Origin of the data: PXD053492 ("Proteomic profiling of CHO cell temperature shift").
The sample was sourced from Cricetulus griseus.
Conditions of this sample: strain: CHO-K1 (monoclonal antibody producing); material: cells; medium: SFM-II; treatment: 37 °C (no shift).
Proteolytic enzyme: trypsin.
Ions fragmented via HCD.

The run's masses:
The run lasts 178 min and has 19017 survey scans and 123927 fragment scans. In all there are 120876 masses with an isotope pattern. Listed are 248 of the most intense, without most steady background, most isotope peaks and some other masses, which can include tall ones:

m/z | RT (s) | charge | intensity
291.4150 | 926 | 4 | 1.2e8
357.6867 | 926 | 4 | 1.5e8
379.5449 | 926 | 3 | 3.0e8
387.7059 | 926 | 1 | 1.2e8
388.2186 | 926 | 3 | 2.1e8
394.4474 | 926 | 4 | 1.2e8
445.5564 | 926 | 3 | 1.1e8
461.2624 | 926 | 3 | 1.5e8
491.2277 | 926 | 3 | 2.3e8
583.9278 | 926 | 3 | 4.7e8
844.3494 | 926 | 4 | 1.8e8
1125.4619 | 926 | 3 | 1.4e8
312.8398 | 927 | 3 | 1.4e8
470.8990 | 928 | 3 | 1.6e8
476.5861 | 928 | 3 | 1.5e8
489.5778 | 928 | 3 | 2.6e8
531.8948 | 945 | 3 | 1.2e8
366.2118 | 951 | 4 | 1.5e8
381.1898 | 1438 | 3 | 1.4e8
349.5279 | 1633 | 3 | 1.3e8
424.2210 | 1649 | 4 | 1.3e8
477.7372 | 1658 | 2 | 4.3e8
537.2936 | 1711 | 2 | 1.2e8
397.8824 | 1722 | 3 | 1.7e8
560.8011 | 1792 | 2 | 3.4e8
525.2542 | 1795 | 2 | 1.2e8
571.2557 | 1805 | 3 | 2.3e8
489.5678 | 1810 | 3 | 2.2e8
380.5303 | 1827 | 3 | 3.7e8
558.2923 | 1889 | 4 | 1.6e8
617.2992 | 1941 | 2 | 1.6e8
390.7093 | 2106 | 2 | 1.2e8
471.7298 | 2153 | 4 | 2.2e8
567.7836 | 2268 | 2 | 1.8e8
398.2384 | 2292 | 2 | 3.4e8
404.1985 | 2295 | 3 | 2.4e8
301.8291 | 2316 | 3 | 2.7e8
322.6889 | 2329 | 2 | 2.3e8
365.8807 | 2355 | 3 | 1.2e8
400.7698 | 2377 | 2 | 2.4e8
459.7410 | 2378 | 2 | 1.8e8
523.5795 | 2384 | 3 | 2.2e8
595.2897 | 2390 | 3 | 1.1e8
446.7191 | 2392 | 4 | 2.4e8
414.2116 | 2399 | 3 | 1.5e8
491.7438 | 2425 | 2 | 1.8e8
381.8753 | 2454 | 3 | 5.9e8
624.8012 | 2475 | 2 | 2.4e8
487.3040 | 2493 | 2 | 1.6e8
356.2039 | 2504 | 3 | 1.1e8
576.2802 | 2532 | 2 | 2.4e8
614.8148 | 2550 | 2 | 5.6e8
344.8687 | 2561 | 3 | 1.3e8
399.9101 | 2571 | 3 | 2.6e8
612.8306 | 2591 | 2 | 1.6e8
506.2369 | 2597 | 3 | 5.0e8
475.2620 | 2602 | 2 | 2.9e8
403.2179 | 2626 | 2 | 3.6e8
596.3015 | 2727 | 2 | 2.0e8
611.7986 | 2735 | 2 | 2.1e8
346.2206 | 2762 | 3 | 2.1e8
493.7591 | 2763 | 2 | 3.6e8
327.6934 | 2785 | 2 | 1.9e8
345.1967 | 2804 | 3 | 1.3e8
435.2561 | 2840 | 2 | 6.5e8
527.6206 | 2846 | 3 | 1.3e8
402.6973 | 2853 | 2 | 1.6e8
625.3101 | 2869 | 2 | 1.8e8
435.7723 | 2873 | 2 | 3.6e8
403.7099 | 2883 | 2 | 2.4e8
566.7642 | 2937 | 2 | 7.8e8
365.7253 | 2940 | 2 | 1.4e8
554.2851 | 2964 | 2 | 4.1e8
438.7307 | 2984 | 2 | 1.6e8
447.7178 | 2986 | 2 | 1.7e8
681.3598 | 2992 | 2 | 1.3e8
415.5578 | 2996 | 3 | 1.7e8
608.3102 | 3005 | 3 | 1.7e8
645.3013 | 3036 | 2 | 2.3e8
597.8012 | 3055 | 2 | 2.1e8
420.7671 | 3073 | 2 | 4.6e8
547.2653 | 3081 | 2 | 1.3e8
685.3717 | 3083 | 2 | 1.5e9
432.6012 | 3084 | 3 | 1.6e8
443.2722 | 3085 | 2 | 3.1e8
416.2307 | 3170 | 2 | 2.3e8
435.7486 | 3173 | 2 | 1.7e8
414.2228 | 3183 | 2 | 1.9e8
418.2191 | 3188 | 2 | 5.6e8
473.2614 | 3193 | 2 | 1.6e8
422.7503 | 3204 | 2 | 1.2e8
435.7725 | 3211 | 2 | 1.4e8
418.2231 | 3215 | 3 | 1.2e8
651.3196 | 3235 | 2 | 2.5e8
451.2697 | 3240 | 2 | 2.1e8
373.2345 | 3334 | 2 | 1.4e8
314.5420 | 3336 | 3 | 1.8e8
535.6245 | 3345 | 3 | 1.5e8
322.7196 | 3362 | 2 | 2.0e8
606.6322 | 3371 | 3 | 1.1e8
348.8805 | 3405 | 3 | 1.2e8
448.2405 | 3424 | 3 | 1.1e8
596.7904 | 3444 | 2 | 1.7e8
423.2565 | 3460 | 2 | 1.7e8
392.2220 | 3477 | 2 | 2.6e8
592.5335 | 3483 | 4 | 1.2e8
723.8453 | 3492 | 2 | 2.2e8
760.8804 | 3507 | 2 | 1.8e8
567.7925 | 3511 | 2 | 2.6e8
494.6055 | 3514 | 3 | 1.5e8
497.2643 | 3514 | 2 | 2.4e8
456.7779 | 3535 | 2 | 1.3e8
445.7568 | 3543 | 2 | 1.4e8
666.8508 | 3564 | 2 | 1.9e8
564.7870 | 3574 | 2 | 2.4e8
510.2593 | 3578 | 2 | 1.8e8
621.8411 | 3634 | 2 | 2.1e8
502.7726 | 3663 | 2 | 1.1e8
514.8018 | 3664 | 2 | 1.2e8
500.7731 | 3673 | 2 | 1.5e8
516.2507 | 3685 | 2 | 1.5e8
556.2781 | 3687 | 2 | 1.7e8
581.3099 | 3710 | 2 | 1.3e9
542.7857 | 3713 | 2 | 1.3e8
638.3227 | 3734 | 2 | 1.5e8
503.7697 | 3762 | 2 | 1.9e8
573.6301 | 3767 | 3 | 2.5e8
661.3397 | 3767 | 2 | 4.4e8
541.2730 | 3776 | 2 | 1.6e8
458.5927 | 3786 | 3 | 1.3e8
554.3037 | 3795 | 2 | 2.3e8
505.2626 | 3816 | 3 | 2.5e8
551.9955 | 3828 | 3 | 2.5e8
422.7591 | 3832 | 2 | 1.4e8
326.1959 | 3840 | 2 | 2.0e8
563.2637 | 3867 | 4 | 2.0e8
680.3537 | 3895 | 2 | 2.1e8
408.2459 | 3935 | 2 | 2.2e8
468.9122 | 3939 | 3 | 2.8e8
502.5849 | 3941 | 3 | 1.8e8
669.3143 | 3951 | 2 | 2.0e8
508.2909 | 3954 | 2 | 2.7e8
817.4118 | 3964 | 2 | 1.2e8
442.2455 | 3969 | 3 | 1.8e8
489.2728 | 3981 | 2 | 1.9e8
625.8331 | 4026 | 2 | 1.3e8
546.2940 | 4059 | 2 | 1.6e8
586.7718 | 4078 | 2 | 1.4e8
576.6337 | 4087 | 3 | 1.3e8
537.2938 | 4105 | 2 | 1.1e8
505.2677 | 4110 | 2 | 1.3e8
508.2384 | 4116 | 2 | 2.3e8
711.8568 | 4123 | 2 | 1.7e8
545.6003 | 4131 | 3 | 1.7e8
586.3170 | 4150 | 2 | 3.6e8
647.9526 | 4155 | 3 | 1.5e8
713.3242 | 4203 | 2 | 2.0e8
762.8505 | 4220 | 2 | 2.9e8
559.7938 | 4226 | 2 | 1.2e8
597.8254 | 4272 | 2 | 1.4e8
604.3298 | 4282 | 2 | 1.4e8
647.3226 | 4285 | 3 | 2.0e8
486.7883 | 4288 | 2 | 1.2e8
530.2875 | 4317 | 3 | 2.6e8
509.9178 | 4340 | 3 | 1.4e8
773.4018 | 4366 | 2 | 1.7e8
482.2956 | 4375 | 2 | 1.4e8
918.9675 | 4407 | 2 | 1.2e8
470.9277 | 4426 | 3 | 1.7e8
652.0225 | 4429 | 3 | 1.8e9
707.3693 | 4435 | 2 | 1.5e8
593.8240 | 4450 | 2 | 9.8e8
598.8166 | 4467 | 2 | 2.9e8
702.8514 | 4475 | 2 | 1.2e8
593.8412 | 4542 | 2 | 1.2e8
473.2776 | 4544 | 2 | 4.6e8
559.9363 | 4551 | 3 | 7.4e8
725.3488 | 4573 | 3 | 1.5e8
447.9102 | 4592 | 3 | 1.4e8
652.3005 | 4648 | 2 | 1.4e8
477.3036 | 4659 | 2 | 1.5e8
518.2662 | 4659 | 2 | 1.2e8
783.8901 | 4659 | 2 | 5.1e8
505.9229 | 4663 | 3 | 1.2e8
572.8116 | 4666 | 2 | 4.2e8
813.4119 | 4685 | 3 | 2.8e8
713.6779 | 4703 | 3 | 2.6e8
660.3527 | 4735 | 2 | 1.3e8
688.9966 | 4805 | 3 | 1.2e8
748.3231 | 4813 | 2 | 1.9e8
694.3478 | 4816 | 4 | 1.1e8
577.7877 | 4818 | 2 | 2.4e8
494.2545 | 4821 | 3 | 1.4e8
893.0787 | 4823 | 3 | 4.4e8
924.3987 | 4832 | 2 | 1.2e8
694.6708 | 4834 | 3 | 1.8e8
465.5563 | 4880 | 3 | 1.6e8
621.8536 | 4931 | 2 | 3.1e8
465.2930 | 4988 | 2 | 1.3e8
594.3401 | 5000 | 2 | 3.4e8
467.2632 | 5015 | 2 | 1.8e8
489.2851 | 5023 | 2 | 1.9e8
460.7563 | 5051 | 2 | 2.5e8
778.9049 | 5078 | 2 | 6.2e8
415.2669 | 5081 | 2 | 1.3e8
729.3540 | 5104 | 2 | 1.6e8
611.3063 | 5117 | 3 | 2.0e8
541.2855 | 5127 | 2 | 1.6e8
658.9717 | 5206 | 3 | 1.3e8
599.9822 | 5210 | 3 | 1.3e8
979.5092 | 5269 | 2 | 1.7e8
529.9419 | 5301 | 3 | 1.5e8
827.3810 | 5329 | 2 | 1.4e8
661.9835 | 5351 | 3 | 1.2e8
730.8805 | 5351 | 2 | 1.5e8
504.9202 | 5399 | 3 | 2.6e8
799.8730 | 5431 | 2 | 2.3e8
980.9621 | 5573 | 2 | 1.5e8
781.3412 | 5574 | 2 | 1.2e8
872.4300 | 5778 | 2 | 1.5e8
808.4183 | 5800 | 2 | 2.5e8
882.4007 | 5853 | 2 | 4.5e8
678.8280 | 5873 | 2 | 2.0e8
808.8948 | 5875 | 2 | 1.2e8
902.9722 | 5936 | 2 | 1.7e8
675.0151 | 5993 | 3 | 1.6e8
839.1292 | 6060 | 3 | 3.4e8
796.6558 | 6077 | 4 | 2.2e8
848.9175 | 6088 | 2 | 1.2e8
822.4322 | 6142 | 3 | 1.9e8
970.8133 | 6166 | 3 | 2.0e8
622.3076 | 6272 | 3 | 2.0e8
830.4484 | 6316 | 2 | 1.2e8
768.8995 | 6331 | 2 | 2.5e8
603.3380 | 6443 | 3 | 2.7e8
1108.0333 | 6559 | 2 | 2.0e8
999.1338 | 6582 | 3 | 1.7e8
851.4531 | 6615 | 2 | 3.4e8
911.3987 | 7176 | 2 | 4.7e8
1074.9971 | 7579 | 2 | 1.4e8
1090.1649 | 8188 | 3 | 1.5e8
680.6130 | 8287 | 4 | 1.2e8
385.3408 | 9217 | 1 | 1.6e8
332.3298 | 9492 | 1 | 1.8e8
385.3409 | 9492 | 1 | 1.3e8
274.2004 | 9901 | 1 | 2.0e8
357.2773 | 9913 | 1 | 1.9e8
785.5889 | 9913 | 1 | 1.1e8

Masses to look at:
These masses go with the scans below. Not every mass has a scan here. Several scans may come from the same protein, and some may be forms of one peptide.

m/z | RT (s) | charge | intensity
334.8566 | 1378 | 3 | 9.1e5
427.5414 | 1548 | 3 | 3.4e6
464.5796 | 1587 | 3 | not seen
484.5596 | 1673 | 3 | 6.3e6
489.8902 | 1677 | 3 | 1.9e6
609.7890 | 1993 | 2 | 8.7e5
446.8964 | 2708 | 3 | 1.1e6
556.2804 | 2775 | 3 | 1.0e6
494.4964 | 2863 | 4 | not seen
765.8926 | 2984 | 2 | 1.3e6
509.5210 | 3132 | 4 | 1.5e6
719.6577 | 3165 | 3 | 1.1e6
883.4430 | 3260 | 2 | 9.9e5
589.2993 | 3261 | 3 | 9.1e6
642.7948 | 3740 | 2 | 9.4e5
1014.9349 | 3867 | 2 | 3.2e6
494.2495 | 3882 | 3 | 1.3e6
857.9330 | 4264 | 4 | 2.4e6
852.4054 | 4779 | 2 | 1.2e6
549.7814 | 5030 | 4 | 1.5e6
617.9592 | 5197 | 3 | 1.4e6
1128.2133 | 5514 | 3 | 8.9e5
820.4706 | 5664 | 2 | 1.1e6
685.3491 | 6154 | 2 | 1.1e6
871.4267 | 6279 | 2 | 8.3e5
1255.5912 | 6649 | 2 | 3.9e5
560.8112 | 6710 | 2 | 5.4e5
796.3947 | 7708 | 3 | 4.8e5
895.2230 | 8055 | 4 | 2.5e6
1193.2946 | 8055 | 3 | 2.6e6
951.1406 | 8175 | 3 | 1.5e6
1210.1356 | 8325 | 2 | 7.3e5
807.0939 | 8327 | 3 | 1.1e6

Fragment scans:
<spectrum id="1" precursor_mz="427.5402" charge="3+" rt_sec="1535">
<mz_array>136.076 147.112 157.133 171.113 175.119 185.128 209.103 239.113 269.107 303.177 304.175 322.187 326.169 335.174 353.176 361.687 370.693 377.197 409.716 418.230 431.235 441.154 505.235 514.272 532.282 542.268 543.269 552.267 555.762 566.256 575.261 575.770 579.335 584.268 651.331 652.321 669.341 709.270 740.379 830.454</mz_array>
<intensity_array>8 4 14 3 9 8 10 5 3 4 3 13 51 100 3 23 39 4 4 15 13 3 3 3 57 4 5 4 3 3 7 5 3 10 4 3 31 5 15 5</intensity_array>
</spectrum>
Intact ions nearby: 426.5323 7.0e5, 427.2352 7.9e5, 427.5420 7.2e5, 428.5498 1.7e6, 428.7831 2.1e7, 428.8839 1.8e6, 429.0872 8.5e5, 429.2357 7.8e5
What it could be:
1. LGTTAKEEM(ox)ER, 0.75
2. anything else, 0.25
Annotated peaks:
* 171.113 = b2
* 175.119 = y1
* 505.235 = y8^2
* 552.267 = y10-CH4SO^2
* 555.762 = y9^2
* 575.261 = y10-H2O^2
* 584.268 = y10^2

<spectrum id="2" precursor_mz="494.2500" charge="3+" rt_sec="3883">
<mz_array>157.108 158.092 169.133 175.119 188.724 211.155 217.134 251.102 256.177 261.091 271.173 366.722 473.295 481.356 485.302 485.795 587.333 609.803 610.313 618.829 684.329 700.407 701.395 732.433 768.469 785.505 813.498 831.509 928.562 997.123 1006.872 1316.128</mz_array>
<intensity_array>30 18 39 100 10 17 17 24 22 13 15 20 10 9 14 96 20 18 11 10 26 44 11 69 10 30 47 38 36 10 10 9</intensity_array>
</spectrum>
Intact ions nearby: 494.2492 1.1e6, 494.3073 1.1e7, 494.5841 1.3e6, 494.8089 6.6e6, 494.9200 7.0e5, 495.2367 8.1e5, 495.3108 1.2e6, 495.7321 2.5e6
What it could be: not identified

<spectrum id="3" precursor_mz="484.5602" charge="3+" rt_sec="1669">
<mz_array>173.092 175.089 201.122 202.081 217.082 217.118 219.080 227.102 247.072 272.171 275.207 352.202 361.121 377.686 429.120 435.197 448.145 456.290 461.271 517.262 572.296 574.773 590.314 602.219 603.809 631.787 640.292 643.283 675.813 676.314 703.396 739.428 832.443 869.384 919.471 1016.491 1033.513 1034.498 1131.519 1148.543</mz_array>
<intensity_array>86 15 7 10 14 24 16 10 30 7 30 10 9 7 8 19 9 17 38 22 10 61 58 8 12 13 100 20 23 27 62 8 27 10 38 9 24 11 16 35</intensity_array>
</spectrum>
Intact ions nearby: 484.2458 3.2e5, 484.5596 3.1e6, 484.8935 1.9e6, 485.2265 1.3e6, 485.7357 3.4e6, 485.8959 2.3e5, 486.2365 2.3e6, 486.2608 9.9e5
What it could be:
1. TAMDNSEIEGEKK, 0.99
Annotated peaks:
* 173.092 = b2
* 202.081 = internal NS
* 217.082 = internal SE
* 219.080 = internal MD-CO
* 247.072 = internal MD
* 275.207 = y2
* 352.202 = y6^2
* 461.271 = y4
* 517.262 = y9^2
* 574.773 = y10^2
* 590.314 = y5
* 602.219 = b6-H2O
* 640.292 = y11^2
* 675.813 = y12^2
* 676.314 = y12^2 13C
* 703.396 = y6
* 832.443 = y7
* 919.471 = y8
* 1016.491 = y9-NH3
* 1033.513 = y9
* 1131.519 = y10-NH3
* 1148.543 = y10

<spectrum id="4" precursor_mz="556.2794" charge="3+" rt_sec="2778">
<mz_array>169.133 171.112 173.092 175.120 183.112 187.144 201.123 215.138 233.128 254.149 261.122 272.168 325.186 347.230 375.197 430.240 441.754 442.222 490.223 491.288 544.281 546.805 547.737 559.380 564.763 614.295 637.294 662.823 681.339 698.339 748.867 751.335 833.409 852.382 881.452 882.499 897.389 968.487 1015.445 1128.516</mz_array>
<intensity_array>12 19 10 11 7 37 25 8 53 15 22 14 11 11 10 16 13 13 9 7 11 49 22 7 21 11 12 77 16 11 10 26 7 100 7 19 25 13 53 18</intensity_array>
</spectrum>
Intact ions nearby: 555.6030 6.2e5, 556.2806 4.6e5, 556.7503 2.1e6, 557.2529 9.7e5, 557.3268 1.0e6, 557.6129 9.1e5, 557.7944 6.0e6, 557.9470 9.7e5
What it could be:
1. AVTAPVC(cam)SSIHNPTGR, 0.99
Annotated peaks:
* 171.112 = b2
* 175.120 = y1
* 254.149 = b3-H2O
* 325.186 = b4-H2O
* 430.240 = y4
* 544.281 = y5
* 564.763 = y10^2
* 614.295 = y11^2
* 662.823 = y12^2
* 681.339 = y6
* 698.339 = y13^2
* 748.867 = y14^2
* 881.452 = y8
* 968.487 = y9
* 1128.516 = y10

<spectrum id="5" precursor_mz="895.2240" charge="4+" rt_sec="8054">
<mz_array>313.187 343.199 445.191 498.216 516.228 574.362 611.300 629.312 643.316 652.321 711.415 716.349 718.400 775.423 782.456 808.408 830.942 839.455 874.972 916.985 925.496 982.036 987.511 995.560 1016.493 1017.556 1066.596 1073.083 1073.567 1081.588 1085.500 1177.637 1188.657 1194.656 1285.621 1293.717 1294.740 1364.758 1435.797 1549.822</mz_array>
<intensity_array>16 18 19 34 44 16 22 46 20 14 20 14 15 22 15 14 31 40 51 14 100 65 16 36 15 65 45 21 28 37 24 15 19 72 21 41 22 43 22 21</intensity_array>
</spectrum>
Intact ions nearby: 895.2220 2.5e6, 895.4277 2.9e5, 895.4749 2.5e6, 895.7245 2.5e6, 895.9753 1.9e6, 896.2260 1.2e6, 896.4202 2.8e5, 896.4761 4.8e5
What it could be:
1. SLEDALSQTASVTLQAITAQNAAVQAVNAHSNILK, 0.99
Annotated peaks:
* 313.187 = internal LQA
* 343.199 = internal TLQ
* 445.191 = b4
* 498.216 = b5-H2O
* 516.228 = b5
* 611.300 = b6-H2O
* 629.312 = b6
* 711.415 = y6
* 716.349 = b7
* 718.400 = y14^2
* 775.423 = y15^2
* 782.456 = y7
* 830.942 = y16-NH3^2
* 839.455 = y16^2
* 874.972 = y17^2
* 916.985 = y18-NH3^2
* 925.496 = y18^2
* 982.036 = y19^2
* 995.560 = y9
* 1016.493 = b10
* 1017.556 = y20^2
* 1066.596 = y10
* 1081.588 = y21^2
* 1085.500 = b11-H2O
* 1177.637 = y11-NH3
* 1188.657 = y23^2
* 1194.656 = y11
* 1285.621 = b13-H2O
* 1293.717 = y12
* 1364.758 = y13
* 1435.797 = y14

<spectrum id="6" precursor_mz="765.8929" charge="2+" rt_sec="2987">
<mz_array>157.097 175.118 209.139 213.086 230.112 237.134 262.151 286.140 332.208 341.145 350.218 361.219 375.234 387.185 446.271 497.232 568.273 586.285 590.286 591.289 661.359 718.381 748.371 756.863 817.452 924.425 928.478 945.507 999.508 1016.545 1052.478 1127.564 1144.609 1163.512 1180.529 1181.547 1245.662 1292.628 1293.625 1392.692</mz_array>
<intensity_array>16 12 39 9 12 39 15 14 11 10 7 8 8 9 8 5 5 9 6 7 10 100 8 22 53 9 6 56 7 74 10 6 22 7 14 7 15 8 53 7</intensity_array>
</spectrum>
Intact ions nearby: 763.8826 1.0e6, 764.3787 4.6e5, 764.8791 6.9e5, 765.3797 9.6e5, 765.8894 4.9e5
What it could be:
1. GVETQAQVGSQALSR, 0.99
Annotated peaks:
* 157.097 = b2
* 175.118 = y1
* 230.112 = internal TQ
* 262.151 = y2
* 286.140 = b3
* 375.234 = y3
* 387.185 = b4
* 446.271 = y4
* 497.232 = b5-H2O
* 568.273 = b6-H2O
* 586.285 = b6
* 661.359 = y6
* 718.381 = y7
* 817.452 = y8
* 928.478 = y9-NH3
* 945.507 = y9
* 999.508 = y10-NH3
* 1016.545 = y10
* 1127.564 = y11-NH3
* 1144.609 = y11
* 1245.662 = y12

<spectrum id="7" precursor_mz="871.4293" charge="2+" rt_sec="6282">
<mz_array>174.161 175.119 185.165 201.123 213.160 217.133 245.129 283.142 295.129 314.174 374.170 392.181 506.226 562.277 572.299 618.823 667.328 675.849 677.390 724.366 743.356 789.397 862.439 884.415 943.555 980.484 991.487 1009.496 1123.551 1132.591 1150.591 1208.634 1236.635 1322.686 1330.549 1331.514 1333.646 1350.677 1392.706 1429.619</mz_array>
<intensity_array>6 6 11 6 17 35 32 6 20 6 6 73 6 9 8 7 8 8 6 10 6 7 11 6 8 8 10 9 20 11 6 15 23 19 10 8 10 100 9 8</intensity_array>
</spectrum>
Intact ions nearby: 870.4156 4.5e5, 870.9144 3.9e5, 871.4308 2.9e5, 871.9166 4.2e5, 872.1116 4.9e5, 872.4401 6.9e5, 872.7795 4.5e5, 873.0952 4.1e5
What it could be:
1. LTRPGSSYFNLNPFE, 0.90
Annotated peaks:
* 217.133 = internal PF-CO
* 245.129 = internal PF
* 295.129 = y2
* 374.170 = y3-H2O
* 392.181 = y3
* 506.226 = y4
* 562.277 = b10^2
* 618.823 = b11^2
* 667.328 = b12-NH3^2
* 675.849 = b12^2
* 724.366 = b13^2
* 789.397 = b14-NH3^2
* 862.439 = b8
* 991.487 = b9-H2O
* 1009.496 = b9
* 1123.551 = b10
* 1208.634 = a11
* 1236.635 = b11
* 1322.686 = a12
* 1333.646 = b12-NH3
* 1350.677 = b12

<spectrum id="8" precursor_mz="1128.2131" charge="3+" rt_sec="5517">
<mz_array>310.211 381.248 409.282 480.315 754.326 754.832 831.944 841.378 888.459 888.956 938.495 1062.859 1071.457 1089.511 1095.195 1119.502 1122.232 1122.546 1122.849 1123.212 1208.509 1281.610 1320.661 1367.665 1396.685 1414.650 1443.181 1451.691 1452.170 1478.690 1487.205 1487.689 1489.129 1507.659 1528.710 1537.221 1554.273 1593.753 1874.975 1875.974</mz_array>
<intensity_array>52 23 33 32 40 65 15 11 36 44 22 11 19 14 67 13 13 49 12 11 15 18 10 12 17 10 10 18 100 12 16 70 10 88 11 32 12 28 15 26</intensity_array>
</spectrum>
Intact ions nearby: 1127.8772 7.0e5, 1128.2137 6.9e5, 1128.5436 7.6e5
What it could be:
1. VPLVAPEDLRDDVIEN(deam)VPTTHTEEYSGEEK, 0.65
2. anything else, 0.35
Annotated peaks:
* 310.211 = b3
* 381.248 = internal PLVA
* 409.282 = b4
* 480.315 = b5
* 754.326 = y13^2
* 754.832 = y13^2 13C
* 888.956 = b16^2
* 938.495 = b17^2
* 1071.457 = y9
* 1095.195 = y29^3
* 1122.546 = p-NH3^3
* 1208.509 = y10
* 1281.610 = y22^2
* 1320.661 = b12
* 1452.170 = y25^2
* 1478.690 = y26-H2O^2
* 1487.689 = y26^2
* 1507.659 = y13
* 1528.710 = y27-NH3^2
* 1537.221 = y27^2
* 1593.753 = y28^2
* 1875.974 = b17

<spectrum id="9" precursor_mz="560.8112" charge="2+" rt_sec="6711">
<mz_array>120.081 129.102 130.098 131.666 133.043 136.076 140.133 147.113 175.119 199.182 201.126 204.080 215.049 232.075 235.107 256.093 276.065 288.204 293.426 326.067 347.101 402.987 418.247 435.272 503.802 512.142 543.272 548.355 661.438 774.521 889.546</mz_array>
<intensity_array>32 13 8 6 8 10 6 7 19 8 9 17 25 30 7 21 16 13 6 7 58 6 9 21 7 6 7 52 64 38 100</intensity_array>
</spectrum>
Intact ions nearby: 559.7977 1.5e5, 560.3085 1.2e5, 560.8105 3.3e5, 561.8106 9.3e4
What it could be:
1. AC(cam)DLLLFLR, 0.99
Annotated peaks:
* 120.081 = imm F
* 133.043 = imm C(cam)
* 175.119 = y1
* 204.080 = a2
* 232.075 = b2
* 276.065 = internal C(cam)D
* 288.204 = y2
* 347.101 = b3
* 418.247 = y3-NH3
* 435.272 = y3
* 548.355 = y4
* 661.438 = y5
* 774.521 = y6
* 889.546 = y7

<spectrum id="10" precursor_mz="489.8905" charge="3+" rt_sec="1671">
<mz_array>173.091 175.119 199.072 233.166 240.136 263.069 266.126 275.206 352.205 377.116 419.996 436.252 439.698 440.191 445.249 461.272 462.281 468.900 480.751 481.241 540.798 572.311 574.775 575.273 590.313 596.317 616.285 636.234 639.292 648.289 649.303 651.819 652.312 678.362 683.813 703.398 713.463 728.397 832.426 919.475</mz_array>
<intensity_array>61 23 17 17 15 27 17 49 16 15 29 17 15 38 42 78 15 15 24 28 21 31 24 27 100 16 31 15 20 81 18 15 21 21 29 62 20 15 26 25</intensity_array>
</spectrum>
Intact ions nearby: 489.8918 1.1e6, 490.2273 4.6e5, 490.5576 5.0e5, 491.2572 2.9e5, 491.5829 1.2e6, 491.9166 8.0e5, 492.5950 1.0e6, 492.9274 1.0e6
Relative to scan 3, this peptide measures about 15.99 Da heavier. Shared peaks include scan 3's y2, y4, y5, y6, y6^2, y7, y8 and y10^2. Moved by the same mass, divided by the ion's charge: that scan's y11^2 to 648.289, y12^2 to 683.813.
What it could be:
1. TAM(ox)DNSEIEGEKK, 0.99
Annotated peaks:
* 173.091 = b2
* 263.069 = internal M(ox)D
* 275.206 = y2
* 352.205 = y6^2
* 461.272 = y4
* 572.311 = y5-H2O
* 574.775 = y10^2
* 575.273 = y10^2 13C
* 590.313 = y5
* 636.234 = b6
* 639.292 = y11-H2O^2
* 648.289 = y11^2
* 683.813 = y12^2
* 703.398 = y6
* 832.426 = y7
* 919.475 = y8

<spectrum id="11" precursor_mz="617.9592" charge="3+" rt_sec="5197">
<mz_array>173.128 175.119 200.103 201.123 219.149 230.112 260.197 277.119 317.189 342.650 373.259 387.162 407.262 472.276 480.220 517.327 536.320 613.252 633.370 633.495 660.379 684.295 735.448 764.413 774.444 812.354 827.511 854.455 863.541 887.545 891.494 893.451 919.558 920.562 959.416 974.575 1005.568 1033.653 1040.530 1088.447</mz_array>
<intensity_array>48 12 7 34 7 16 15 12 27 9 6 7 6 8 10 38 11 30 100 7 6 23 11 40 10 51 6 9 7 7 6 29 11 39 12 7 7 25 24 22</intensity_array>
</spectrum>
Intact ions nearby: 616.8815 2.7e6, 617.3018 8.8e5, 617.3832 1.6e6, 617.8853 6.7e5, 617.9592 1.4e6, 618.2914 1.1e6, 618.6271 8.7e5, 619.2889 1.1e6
What it could be:
1. DRDPEAQFEMPYVVR, 0.99
Annotated peaks:
* 175.119 = y1
* 200.103 = internal AQ
* 277.119 = internal FE
* 317.189 = y5^2
* 342.650 = b6^2
* 373.259 = y3
* 387.162 = b3
* 480.220 = b8^2
* 536.320 = y4
* 613.252 = b5
* 633.370 = y5
* 684.295 = b6
* 764.413 = y6
* 812.354 = b7
* 893.451 = y7
* 959.416 = b8
* 1040.530 = y8
* 1088.447 = b9

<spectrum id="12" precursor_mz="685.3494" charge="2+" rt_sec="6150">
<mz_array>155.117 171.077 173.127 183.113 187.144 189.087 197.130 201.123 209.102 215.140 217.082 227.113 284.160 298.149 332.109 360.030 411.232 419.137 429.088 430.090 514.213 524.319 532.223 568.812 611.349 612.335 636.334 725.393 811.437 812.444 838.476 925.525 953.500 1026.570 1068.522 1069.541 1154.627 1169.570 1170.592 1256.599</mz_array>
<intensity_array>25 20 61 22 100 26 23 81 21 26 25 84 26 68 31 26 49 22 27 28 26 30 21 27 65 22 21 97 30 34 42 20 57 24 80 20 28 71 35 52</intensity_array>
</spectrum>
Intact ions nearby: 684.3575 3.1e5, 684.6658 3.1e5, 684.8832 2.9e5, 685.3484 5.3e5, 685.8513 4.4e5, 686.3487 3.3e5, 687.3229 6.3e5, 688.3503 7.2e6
What it could be:
1. LSTDDLNSLIAHA, 0.99
Annotated peaks:
* 171.077 = internal ST-H2O
* 173.127 = a2
* 183.113 = b2-H2O
* 189.087 = internal ST
* 201.123 = b2
* 209.102 = y2-H2O
* 217.082 = internal TD
* 227.113 = y2
* 284.160 = b3-H2O
* 298.149 = y3
* 332.109 = internal TDD
* 411.232 = y4
* 419.137 = internal STDD
* 514.213 = b5-H2O
* 524.319 = y5
* 532.223 = b5
* 611.349 = y6
* 725.393 = y7
* 838.476 = y8
* 953.500 = y9
* 1068.522 = y10
* 1169.570 = y11
* 1256.599 = y12

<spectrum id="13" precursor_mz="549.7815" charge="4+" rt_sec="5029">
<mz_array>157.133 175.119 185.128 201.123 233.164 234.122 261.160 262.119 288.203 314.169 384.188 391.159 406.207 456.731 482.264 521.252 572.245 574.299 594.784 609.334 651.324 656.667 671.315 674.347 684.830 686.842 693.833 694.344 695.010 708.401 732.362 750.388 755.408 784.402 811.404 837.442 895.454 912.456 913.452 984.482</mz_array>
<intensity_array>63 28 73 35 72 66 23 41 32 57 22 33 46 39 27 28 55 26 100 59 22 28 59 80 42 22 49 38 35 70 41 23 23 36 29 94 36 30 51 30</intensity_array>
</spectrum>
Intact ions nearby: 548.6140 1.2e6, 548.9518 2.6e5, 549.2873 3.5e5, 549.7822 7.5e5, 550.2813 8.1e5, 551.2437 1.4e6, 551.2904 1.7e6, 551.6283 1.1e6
What it could be:
1. LDLRDPNALFETHGAEEIR, 0.99
Annotated peaks:
* 175.119 = y1
* 201.123 = a2
* 288.203 = y2
* 406.207 = y7^2
* 456.731 = y8^2
* 521.252 = y9^2
* 594.784 = y10^2
* 651.324 = y11^2
* 656.667 = y17^3
* 674.347 = y6
* 686.842 = y12^2
* 695.010 = y18^3
* 811.404 = y7
* 895.454 = b8
* 912.456 = y8

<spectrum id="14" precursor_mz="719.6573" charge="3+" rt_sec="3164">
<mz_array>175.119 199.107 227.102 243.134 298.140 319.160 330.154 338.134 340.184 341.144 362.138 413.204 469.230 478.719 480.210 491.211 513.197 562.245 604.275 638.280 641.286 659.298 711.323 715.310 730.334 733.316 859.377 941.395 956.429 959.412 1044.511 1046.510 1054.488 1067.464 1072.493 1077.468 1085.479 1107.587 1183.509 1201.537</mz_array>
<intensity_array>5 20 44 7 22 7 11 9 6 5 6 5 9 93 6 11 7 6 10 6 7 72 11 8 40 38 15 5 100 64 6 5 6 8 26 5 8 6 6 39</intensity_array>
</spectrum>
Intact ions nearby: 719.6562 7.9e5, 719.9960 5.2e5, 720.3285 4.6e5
What it could be:
1. KSC(cam)VEEPELEPEAPAGDGDK, 0.99
Annotated peaks:
* 199.107 = b2-NH3
* 227.102 = internal EP
* 243.134 = internal EL
* 298.140 = internal PEA
* 319.160 = y3
* 330.154 = y7^2
* 340.184 = internal PEL
* 341.144 = internal PAGD
* 469.230 = internal EPEL
* 478.719 = y10^2
* 480.210 = b8^2
* 491.211 = y5
* 513.197 = internal PAGDGD
* 562.245 = y6
* 604.275 = b5
* 641.286 = y7-H2O
* 659.298 = y7
* 715.310 = b6-H2O
* 730.334 = y8
* 733.316 = b6
* 859.377 = y9
* 941.395 = b8-H2O
* 956.429 = y10
* 959.412 = b8
* 1054.488 = b9-H2O
* 1067.464 = y11-H2O
* 1072.493 = b9
* 1085.479 = y11
* 1201.537 = b10

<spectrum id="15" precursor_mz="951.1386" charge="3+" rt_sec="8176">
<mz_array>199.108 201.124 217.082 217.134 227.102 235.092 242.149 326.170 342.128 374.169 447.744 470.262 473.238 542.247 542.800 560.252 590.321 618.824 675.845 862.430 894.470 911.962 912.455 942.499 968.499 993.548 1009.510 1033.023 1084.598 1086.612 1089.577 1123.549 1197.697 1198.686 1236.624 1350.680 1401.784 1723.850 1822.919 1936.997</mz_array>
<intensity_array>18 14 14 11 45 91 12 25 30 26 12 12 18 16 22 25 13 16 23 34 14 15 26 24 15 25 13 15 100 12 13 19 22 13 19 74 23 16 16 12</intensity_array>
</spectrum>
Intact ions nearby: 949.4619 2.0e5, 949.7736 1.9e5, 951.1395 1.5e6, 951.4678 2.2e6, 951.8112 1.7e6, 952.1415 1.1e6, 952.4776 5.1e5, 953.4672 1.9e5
Relative to scan 7, the neutral mass is about 1109.55 Da heavier. Shared peaks include scan 7's b8, b9, b10, b11, b11^2, b12 and b12^2.
What it could be:
1. LTRPGSSYFNLNPFEVLQIDPEVTD, 0.90
Annotated peaks:
* 199.108 = internal PE-CO
* 201.124 = internal VT
* 217.082 = y2-H2O
* 227.102 = internal PE
* 235.092 = y2
* 242.149 = internal LQ
* 326.170 = internal IDP
* 342.128 = internal DPE
* 374.169 = internal PFE
* 470.262 = internal EVLQ
* 473.238 = internal PFEV
* 542.247 = y5-H2O
* 560.252 = y5
* 618.824 = b11^2
* 675.845 = b12^2
* 862.430 = b8
* 911.962 = b16^2
* 968.499 = b17^2
* 1009.510 = b9
* 1123.549 = b10
* 1236.624 = b11
* 1350.680 = b12
* 1723.850 = b15
* 1822.919 = b16

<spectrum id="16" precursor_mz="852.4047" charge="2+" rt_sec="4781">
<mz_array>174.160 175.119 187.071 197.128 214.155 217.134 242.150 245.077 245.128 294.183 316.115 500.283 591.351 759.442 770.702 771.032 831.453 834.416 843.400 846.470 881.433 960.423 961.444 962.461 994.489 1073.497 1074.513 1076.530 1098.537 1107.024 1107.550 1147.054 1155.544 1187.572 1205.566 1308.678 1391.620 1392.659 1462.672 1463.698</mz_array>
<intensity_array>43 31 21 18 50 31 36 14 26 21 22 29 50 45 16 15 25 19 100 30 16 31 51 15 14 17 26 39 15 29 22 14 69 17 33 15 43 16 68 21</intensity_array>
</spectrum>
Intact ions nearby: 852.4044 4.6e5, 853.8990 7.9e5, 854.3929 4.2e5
What it could be:
1. QLAGEEDDSPAPSLFK, 0.98
Annotated peaks:
* 187.071 = internal GE
* 214.155 = a2
* 242.150 = b2
* 245.077 = internal ED
* 294.183 = y2
* 316.115 = internal GEE
* 591.351 = y5
* 759.442 = y7
* 843.400 = p-H2O^2
* 846.470 = y8
* 1076.530 = y10
* 1187.572 = y11-H2O
* 1205.566 = y11
* 1391.620 = y13
* 1462.672 = y14

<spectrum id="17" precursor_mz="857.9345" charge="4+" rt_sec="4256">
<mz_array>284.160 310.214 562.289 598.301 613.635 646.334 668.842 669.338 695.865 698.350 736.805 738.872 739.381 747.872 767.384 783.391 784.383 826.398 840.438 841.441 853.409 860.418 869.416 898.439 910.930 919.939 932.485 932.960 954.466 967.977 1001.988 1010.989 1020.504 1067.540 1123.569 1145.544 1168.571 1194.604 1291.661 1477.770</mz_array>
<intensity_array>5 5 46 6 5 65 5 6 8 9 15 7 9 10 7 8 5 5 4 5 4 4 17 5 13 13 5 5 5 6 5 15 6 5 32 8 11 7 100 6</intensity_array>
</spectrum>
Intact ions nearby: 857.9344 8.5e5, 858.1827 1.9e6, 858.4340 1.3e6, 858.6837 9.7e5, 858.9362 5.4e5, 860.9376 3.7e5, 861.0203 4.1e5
What it could be:
1. LPVAEEQKGDTPASAAGDTLSVPAPTVQHEDAVK, 0.99
Annotated peaks:
* 284.160 = internal SVP
* 310.214 = b3
* 562.289 = y10^2
* 646.334 = y12^2
* 668.842 = b13^2
* 669.338 = y20^3
* 695.865 = y13^2
* 698.350 = y6
* 738.872 = b15-H2O^2
* 739.381 = y14^2
* 747.872 = b15^2
* 767.384 = b7
* 783.391 = b16^2
* 826.398 = y7
* 860.418 = b18-H2O^2
* 869.416 = b18^2
* 910.930 = b19-H2O^2
* 919.939 = b19^2
* 932.485 = y18^2
* 967.977 = y19^2
* 1010.989 = b21-H2O^2
* 1067.540 = b10
* 1123.569 = y10
* 1168.571 = b11
* 1194.604 = y11
* 1291.661 = y12
* 1477.770 = y14

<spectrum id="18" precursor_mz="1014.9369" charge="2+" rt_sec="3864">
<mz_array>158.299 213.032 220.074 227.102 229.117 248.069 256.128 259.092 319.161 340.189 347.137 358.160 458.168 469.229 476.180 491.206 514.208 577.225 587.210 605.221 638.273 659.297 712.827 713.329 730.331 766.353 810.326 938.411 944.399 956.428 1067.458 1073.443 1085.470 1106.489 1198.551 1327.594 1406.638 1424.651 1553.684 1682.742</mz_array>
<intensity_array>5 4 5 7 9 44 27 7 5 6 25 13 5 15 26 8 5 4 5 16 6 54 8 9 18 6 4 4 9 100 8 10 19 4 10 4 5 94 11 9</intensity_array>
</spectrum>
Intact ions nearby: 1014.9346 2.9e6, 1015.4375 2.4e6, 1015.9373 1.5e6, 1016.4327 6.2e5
Compared with scan 14, the neutral mass is about 128.09 Da lighter. Shared peaks include that scan's y3, y5, y7, y8, y10 and y11. Shifted by that mass: that scan's b5 to 476.180 (b4 here), b6 to 605.221 (b5 here), b9 to 944.399 (b8 here), b10 to 1073.443 (b9 here).
What it could be:
1. SC(cam)VEEPELEPEAPAGDGDK, 0.99
Annotated peaks:
* 220.074 = a2
* 227.102 = internal EP
* 229.117 = internal VE
* 248.069 = b2
* 259.092 = internal EE
* 319.161 = y3
* 347.137 = b3
* 358.160 = internal VEE
* 458.168 = b4-H2O
* 469.229 = internal EPEL
* 476.180 = b4
* 491.206 = y5
* 577.225 = a5
* 587.210 = b5-H2O
* 605.221 = b5
* 659.297 = y7
* 712.827 = y14^2
* 713.329 = y14^2 13C
* 730.331 = y8
* 938.411 = y10-H2O
* 944.399 = b8
* 956.428 = y10
* 1067.458 = y11-H2O
* 1073.443 = b9
* 1085.470 = y11
* 1198.551 = y12
* 1327.594 = y13
* 1406.638 = y14-H2O
* 1424.651 = y14
* 1553.684 = y15
* 1682.742 = y16

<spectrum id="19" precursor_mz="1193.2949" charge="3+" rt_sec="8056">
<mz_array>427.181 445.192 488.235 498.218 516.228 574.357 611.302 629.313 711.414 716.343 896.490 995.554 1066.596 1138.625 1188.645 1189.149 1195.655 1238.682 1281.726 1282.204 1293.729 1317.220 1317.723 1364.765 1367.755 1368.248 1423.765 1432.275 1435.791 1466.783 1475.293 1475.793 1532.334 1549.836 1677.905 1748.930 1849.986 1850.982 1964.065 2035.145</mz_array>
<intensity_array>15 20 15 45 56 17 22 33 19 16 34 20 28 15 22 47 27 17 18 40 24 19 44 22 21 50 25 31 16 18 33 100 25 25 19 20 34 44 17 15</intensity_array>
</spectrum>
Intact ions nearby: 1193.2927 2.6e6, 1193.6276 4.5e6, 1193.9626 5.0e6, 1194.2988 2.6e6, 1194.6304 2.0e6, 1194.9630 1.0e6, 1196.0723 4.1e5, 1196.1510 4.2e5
The same neutral mass as scan 5, in a different charge state and at about the same time. Shared peaks include that scan's b7, y6, y9, y10, y12, y13, y14 and y23^2.
What it could be:
1. SLEDALSQTASVTLQAITAQNAAVQAVNAHSNILK, 0.99
Annotated peaks:
* 427.181 = b4-H2O
* 445.192 = b4
* 488.235 = a5
* 498.218 = b5-H2O
* 516.228 = b5
* 574.357 = y5
* 611.302 = b6-H2O
* 629.313 = b6
* 711.414 = y6
* 716.343 = b7
* 896.490 = y8
* 995.554 = y9
* 1066.596 = y10
* 1188.645 = y23^2
* 1189.149 = y23^2 13C
* 1281.726 = y25^2
* 1293.729 = y12
* 1317.220 = y26^2
* 1317.723 = y26^2 13C
* 1364.765 = y13
* 1367.755 = y27^2
* 1368.248 = y27^2 13C
* 1435.791 = y14
* 1466.783 = y29-NH3^2
* 1475.293 = y29^2
* 1475.793 = y29^2 13C
* 1549.836 = y15
* 1677.905 = y16
* 1748.930 = y17
* 1849.986 = y18
* 1850.982 = y18 13C

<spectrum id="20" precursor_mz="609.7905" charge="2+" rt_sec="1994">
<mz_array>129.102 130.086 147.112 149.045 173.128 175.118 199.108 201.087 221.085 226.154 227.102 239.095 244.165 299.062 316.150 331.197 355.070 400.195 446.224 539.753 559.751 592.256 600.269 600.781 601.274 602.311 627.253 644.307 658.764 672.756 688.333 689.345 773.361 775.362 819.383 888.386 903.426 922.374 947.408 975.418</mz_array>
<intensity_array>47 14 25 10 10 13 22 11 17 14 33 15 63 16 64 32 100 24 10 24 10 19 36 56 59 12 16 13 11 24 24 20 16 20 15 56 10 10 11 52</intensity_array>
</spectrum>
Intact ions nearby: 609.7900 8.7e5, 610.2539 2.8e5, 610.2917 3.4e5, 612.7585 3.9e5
What it could be:
1. RAGDMLEDSPK, 0.99
Annotated peaks:
* 129.102 = y1-H2O
* 130.086 = y1-NH3
* 147.112 = y1
* 226.154 = y2-H2O
* 244.165 = y2
* 331.197 = y3
* 400.195 = b4
* 446.224 = y4
* 600.781 = p-H2O^2
* 601.274 = p-NH3^2
* 773.361 = b7
* 819.383 = y7
* 888.386 = b8
* 975.418 = b9

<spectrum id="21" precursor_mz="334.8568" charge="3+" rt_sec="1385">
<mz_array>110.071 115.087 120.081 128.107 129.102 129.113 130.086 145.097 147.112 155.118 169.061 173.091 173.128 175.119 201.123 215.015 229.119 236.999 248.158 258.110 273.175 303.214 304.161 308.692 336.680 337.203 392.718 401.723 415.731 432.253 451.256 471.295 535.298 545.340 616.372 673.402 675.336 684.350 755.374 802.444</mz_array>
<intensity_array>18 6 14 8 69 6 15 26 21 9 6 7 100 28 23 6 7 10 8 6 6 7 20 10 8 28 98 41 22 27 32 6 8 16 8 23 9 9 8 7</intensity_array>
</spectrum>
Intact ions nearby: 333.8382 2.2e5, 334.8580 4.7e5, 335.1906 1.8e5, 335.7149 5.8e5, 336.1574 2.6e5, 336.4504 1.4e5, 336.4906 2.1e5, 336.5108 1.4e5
What it could be:
1. TVEGALKER, 0.99
Annotated peaks:
* 129.113 = imm R
* 173.128 = a2
* 175.119 = y1
* 201.123 = b2
* 229.119 = internal VE
* 258.110 = internal EGA
* 273.175 = y4^2
* 304.161 = y2
* 308.692 = y5^2
* 337.203 = y6^2
* 392.718 = y7-H2O^2
* 401.723 = y7^2
* 432.253 = y3
* 451.256 = y8^2
* 545.340 = y4
* 616.372 = y5
* 673.402 = y6
* 802.444 = y7

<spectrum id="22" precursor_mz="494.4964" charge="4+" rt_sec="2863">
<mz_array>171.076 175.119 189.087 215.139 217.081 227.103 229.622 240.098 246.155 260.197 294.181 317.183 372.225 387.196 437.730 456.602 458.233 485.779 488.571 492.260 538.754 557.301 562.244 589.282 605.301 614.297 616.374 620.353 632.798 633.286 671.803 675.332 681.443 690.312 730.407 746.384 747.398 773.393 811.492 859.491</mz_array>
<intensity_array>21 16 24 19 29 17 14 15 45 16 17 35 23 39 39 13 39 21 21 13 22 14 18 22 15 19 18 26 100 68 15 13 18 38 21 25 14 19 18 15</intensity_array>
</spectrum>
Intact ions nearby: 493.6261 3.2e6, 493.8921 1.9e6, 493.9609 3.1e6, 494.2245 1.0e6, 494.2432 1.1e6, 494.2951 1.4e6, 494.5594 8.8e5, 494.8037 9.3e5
What it could be:
1. KEGKPTNVEEDDPELFK, 0.90
Annotated peaks:
* 294.181 = y2
* 317.183 = y5^2
* 492.260 = b9^2
* 614.297 = b11^2
* 671.803 = b12^2

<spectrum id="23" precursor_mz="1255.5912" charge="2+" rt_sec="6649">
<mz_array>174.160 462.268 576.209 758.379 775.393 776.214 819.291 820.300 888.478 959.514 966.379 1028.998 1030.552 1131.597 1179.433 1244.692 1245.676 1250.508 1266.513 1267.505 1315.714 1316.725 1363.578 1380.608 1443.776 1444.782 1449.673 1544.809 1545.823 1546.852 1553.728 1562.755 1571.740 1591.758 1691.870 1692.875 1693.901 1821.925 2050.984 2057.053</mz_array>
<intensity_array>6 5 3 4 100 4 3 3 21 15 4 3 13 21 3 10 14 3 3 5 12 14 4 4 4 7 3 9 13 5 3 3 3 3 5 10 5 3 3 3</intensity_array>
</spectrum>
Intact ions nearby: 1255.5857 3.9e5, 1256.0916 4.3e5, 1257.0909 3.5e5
What it could be:
1. VNC(cam)SDNEFTQALTAAIPSESLSR, 0.99
Annotated peaks:
* 462.268 = y4
* 576.209 = b5
* 758.379 = y7-NH3
* 775.393 = y7
* 819.291 = b7
* 820.300 = b7 13C
* 888.478 = y8
* 959.514 = y9
* 1030.552 = y10
* 1131.597 = y11
* 1244.692 = y12
* 1266.513 = b11
* 1315.714 = y13
* 1316.725 = y13 13C
* 1443.776 = y14
* 1444.782 = y14 13C
* 1544.809 = y15
* 1545.823 = y15 13C
* 1691.870 = y16

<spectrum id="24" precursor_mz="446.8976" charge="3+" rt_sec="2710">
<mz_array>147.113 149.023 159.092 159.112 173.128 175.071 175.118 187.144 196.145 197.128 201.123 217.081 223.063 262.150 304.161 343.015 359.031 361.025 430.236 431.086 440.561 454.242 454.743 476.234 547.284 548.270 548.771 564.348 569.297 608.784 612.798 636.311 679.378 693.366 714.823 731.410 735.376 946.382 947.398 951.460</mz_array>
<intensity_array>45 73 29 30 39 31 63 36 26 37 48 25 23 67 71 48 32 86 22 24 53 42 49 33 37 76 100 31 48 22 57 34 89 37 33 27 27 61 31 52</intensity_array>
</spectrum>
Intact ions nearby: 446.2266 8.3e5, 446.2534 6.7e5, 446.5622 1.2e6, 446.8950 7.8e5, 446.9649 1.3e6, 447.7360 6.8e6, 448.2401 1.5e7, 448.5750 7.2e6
What it could be:
1. ISSVSEVMKDSR at M+1, 0.99
Annotated peaks:
* 173.128 = a2
* 175.118 = y1
* 201.123 = b2
* 262.150 = y2
* 440.561 = p-H2O^3
* 476.234 = y8^2
* 612.798 = y11^2
* 636.311 = y5
* 735.376 = y6
* 951.460 = y8

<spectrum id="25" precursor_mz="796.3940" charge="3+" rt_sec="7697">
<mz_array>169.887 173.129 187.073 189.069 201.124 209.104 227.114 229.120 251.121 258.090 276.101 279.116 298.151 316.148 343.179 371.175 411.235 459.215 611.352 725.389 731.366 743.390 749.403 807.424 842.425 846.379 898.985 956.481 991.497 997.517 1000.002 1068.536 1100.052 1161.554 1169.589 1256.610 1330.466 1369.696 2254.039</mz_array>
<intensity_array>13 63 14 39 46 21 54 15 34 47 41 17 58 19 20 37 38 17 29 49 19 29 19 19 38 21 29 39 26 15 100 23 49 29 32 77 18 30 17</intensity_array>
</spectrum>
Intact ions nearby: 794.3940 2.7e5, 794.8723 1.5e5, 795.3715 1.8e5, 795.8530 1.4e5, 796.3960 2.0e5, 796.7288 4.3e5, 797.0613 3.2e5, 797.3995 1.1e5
Compared with scan 12, the neutral mass is about 1017.48 Da heavier. Recurring here: scan 12's y2, y3, y4, y6, y7, y10, y11 and y12.
What it could be:
1. GMSISDLADKLSTDDLNSLIAHA, 0.99
Annotated peaks:
* 173.129 = internal SI-CO
* 187.073 = internal AD
* 189.069 = b2
* 201.124 = internal SI
* 209.104 = y2-H2O
* 227.114 = y2
* 229.120 = internal DL
* 258.090 = b3-H2O
* 276.101 = b3
* 298.151 = y3
* 316.148 = internal ISD
* 371.175 = b4-H2O
* 411.235 = y4
* 611.352 = y6
* 725.389 = y7
* 749.403 = y14^2
* 842.425 = y16^2
* 898.985 = y17^2
* 956.481 = y18^2
* 991.497 = y19-NH3^2
* 1000.002 = y19^2
* 1068.536 = y10
* 1100.052 = y21^2
* 1169.589 = y11
* 1256.610 = y12
* 1369.696 = y13

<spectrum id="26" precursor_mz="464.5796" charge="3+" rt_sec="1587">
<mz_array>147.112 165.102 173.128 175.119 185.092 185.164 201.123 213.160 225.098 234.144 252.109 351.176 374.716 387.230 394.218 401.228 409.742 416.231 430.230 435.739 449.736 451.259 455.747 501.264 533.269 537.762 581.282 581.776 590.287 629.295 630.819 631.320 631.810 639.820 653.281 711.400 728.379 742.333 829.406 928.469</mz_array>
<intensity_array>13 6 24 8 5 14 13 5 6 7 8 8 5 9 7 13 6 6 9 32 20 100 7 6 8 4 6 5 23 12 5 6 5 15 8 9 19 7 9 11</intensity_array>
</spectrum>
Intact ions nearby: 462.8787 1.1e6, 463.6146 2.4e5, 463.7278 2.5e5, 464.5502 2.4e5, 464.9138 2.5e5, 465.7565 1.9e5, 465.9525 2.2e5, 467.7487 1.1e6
What it could be:
1. IVNHVEESLHSK, 0.99
Annotated peaks:
* 147.112 = y1
* 185.164 = a2
* 213.160 = b2
* 234.144 = y2
* 351.176 = internal VNH
* 533.269 = y9^2
* 581.282 = y10-H2O^2
* 581.776 = y10-NH3^2
* 590.287 = y10^2
* 630.819 = y11-H2O^2
* 631.320 = y11-H2O^2 13C
* 639.820 = y11^2
* 829.406 = y7
* 928.469 = y8

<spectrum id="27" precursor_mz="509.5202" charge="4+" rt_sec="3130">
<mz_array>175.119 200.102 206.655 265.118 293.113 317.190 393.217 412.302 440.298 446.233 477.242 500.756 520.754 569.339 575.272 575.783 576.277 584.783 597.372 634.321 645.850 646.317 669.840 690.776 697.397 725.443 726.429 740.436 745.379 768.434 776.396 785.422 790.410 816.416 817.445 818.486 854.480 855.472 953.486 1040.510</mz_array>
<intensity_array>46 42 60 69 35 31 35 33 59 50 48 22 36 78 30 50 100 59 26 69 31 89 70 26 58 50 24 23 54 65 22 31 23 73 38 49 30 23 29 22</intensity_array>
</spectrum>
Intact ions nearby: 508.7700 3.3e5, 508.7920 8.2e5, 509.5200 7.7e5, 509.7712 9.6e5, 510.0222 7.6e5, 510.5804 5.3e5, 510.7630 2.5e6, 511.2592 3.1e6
What it could be:
1. LRGIEQAVQSHAVAEEAAR, 0.99
Annotated peaks:
* 175.119 = y1
* 200.102 = internal QA
* 317.190 = y3
* 412.302 = a4
* 440.298 = b4
* 446.233 = y4
* 477.242 = y9^2
* 520.754 = y10^2
* 569.339 = b5
* 575.272 = y5
* 575.783 = y11-H2O^2
* 576.277 = y11-NH3^2
* 584.783 = y11^2
* 634.321 = y12^2
* 645.850 = b12^2
* 646.317 = y6
* 669.840 = y13^2
* 697.397 = b6
* 740.436 = a7
* 745.379 = y7
* 768.434 = b7
* 816.416 = y8
* 953.486 = y9
* 1040.510 = y10

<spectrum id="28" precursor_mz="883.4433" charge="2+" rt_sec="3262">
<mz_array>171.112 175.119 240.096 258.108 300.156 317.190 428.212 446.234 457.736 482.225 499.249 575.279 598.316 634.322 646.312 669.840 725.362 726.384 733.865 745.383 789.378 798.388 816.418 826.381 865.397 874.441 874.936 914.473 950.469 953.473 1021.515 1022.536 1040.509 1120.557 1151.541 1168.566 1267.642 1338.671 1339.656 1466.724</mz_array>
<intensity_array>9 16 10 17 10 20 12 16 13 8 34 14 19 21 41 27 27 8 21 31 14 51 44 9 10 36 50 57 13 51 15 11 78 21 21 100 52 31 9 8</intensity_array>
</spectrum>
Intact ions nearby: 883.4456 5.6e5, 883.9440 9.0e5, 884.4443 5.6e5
Relative to scan 27, this peptide measures about 269.18 Da lighter. The peaks in common include that scan's y5, y6, y7, y8, y9, y10, y12^2 and y13^2. Shifted by that mass: that scan's b5 to 300.156 (b3 here), b6 to 428.212 (b4 here), b7 to 499.249 (b5 here).
What it could be:
1. GIEQAVQSHAVAEEAAR, 0.99
Annotated peaks:
* 171.112 = b2
* 175.119 = y1
* 240.096 = internal EQ-H2O
* 258.108 = internal EQ
* 300.156 = b3
* 317.190 = y3
* 428.212 = b4
* 446.234 = y4
* 482.225 = b5-NH3
* 499.249 = b5
* 575.279 = y5
* 598.316 = b6
* 634.322 = y12^2
* 646.312 = y6
* 669.840 = y13^2
* 726.384 = b7
* 733.865 = y14^2
* 745.383 = y7
* 789.378 = y15-H2O^2
* 798.388 = y15^2
* 816.418 = y8
* 874.441 = p-H2O^2
* 874.936 = p-NH3^2
* 950.469 = b9
* 953.473 = y9
* 1021.515 = b10
* 1040.509 = y10
* 1120.557 = b11
* 1151.541 = y11-NH3
* 1168.566 = y11
* 1267.642 = y12
* 1338.671 = y13
* 1466.724 = y14

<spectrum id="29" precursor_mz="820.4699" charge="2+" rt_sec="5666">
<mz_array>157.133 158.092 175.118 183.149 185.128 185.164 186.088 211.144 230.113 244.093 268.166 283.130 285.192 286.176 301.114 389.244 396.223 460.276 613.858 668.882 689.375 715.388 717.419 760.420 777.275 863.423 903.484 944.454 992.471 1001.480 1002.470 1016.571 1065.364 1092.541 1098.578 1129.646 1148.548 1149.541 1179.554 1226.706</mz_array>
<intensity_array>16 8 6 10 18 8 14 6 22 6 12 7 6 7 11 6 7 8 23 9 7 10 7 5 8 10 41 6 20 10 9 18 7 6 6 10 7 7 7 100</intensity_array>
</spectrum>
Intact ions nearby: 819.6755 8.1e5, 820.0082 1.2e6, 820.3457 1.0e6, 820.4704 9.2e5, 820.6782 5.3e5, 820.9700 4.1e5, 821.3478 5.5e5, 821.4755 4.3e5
What it could be:
1. ALTQPLLGEQSLLTR, 0.99
Annotated peaks:
* 157.133 = a2
* 158.092 = y1-NH3
* 175.118 = y1
* 183.149 = internal PL-CO
* 185.128 = b2
* 211.144 = internal PL
* 230.113 = internal TQ
* 268.166 = b3-H2O
* 286.176 = b3
* 389.244 = y3
* 396.223 = b4-H2O
* 613.858 = y11^2
* 668.882 = y12-H2O^2
* 717.419 = y6
* 903.484 = y8
* 1016.571 = y9
* 1129.646 = y10
* 1226.706 = y11

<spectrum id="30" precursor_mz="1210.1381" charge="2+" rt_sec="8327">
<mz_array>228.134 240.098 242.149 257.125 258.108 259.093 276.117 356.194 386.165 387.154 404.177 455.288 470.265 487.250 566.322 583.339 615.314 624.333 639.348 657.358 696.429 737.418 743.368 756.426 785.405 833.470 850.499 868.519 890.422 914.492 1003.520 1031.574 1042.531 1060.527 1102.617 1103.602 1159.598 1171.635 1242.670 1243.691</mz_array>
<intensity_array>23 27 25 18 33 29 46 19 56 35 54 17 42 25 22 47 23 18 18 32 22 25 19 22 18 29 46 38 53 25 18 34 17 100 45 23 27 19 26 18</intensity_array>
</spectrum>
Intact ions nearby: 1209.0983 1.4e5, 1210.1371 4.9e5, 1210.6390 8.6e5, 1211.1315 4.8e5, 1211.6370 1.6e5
What it could be:
1. QIVEILTAYASAVGIGTTQVQQE, 0.98
Annotated peaks:
* 228.134 = internal QV
* 242.149 = b2
* 257.125 = internal QQ
* 258.108 = y2-H2O
* 259.093 = y2-NH3
* 276.117 = y2
* 356.194 = internal QVQ
* 386.165 = y3-H2O
* 387.154 = y3-NH3
* 404.177 = y3
* 455.288 = internal IVEI
* 470.265 = b4
* 566.322 = b5-NH3
* 583.339 = b5
* 696.429 = b6
* 850.499 = b8-H2O
* 868.519 = b8
* 890.422 = y8
* 1003.520 = y9
* 1031.574 = b9
* 1042.531 = y10-H2O
* 1060.527 = y10
* 1102.617 = b10
* 1159.598 = y11
* 1171.635 = b11-H2O
* 1242.670 = b12-H2O

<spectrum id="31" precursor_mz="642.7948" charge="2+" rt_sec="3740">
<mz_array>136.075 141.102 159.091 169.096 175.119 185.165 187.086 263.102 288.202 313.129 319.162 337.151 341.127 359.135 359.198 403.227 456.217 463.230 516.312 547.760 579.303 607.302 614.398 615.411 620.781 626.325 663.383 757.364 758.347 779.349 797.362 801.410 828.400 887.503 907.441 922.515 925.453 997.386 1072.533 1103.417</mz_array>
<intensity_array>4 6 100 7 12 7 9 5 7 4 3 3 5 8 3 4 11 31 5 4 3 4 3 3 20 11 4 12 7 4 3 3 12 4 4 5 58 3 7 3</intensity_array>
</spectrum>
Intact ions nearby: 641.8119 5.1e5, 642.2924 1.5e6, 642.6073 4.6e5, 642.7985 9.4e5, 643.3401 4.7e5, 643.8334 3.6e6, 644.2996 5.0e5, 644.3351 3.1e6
What it could be:
1. DGWPAMGIHGDK at M+1, 0.90
Annotated peaks:
* 141.102 = internal PA-CO
* 159.091 = imm W
* 169.096 = internal PA
* 319.162 = y3
* 341.127 = b3-H2O
* 359.135 = b3
* 456.217 = y4
* 463.230 = y9^2
* 547.760 = y10-NH3^2
* 607.302 = internal PAMGIH
* 626.325 = y6
* 757.364 = y7
* 828.400 = y8
* 907.441 = y9-H2O
* 925.453 = y9
Apparently also in the isolation window: LRDEEDDDDC(cam)FIVER (3+), giving y1 175.119, y3 403.227, y4 516.312, y5 663.383, b9 1103.417

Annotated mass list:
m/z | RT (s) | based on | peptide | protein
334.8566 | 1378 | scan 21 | TVEGALKER | Immt
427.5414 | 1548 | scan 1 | LGTTAKEEM(ox)ER (uncertain) | SDHC, if the peptide is right
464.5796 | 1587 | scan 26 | IVNHVEESLHSK | Brat1
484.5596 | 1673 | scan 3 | TAMDNSEIEGEKK | Immt
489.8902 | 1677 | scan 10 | TAM(ox)DNSEIEGEKK | Immt
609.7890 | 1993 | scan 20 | RAGDMLEDSPK | Hdgf
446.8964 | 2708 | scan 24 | ISSVSEVMKDSR at M+1 | Immt
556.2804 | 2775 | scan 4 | AVTAPVC(cam)SSIHNPTGR | Prmt5
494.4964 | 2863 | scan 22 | KEGKPTNVEEDDPELFK | Dnajc8
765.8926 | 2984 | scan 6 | GVETQAQVGSQALSR | Cog1
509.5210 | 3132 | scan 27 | LRGIEQAVQSHAVAEEAAR | Immt
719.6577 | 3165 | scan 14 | KSC(cam)VEEPELEPEAPAGDGDK | Hdgf
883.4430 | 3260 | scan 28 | GIEQAVQSHAVAEEAAR | Immt
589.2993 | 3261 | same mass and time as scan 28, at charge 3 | GIEQAVQSHAVAEEAAR | Immt
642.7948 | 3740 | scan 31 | DGWPAMGIHGDK at M+1 | Ddx5
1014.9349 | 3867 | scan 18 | SC(cam)VEEPELEPEAPAGDGDK | Hdgf
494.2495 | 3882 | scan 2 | unknown | -
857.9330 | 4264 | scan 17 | LPVAEEQKGDTPASAAGDTLSVPAPTVQHEDAVK | Immt
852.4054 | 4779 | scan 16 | QLAGEEDDSPAPSLFK | Cog1
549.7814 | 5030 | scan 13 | LDLRDPNALFETHGAEEIR | Cog1
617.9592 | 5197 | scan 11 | DRDPEAQFEMPYVVR | Prmt5
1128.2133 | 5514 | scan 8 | VPLVAPEDLRDDVIEN(deam)VPTTHTEEYSGEEK (uncertain) | Prmt5, if the peptide is right
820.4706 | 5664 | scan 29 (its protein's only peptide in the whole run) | ALTQPLLGEQSLLTR | Daglb (rests on one peptide)
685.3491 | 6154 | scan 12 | LSTDDLNSLIAHA | Immt
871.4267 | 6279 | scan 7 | LTRPGSSYFNLNPFE | Dnajc8
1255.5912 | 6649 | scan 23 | VNC(cam)SDNEFTQALTAAIPSESLSR | Immt
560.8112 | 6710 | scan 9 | AC(cam)DLLLFLR | Brat1
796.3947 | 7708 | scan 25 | GMSISDLADKLSTDDLNSLIAHA | Immt
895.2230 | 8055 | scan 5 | SLEDALSQTASVTLQAITAQNAAVQAVNAHSNILK | Immt
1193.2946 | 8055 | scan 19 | SLEDALSQTASVTLQAITAQNAAVQAVNAHSNILK | Immt
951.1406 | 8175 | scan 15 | LTRPGSSYFNLNPFEVLQIDPEVTD | Dnajc8
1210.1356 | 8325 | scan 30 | QIVEILTAYASAVGIGTTQVQQE | Immt
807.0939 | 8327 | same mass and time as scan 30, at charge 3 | QIVEILTAYASAVGIGTTQVQQE | Immt

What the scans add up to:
- Scans 3, 5, 10, 12, 17, 19, 21, 23, 24, 25, 27, 28 and 30: 11 peptides of MICOS complex subunit MIC60 (Immt, A0A9J7JX72). These scans cover residues 111-156, 207-254, 260-268, 370-392, 530-548, 585-607 and 720-742 of its 742 residues.
- Scans 4 and 11: 2 peptides of Protein arginine N-methyltransferase 5 (Prmt5, A0A8C2M5Z9). These scans cover residues 491-505 and 616-631 of its 637 residues. Scan 8 may belong here too.
- Scans 6, 13 and 16: 3 peptides of Conserved oligomeric Golgi complex subunit 1 (Cog1, A0A8C2MH76). These scans cover residues 13-31, 928-942 and 955-970 of its 979 residues.
- Scans 7, 15 and 22: 3 peptides of DnaJ homolog subfamily C member 8 (Dnajc8, G3H1Z4). These scans cover residues 46-70 and 143-159 of its 253 residues.
- Scans 9 and 26: 2 peptides of Integrator complex assembly factor BRAT1 (Brat1, A0A8C2MC77). These scans cover residues 222-233 and 744-752 of its 846 residues.
- Scans 14, 18 and 20: 3 peptides of Heparin binding growth factor (Hdgf, A0A8C2LZG3). These scans cover residues 106-125 and 157-167 of its 237 residues.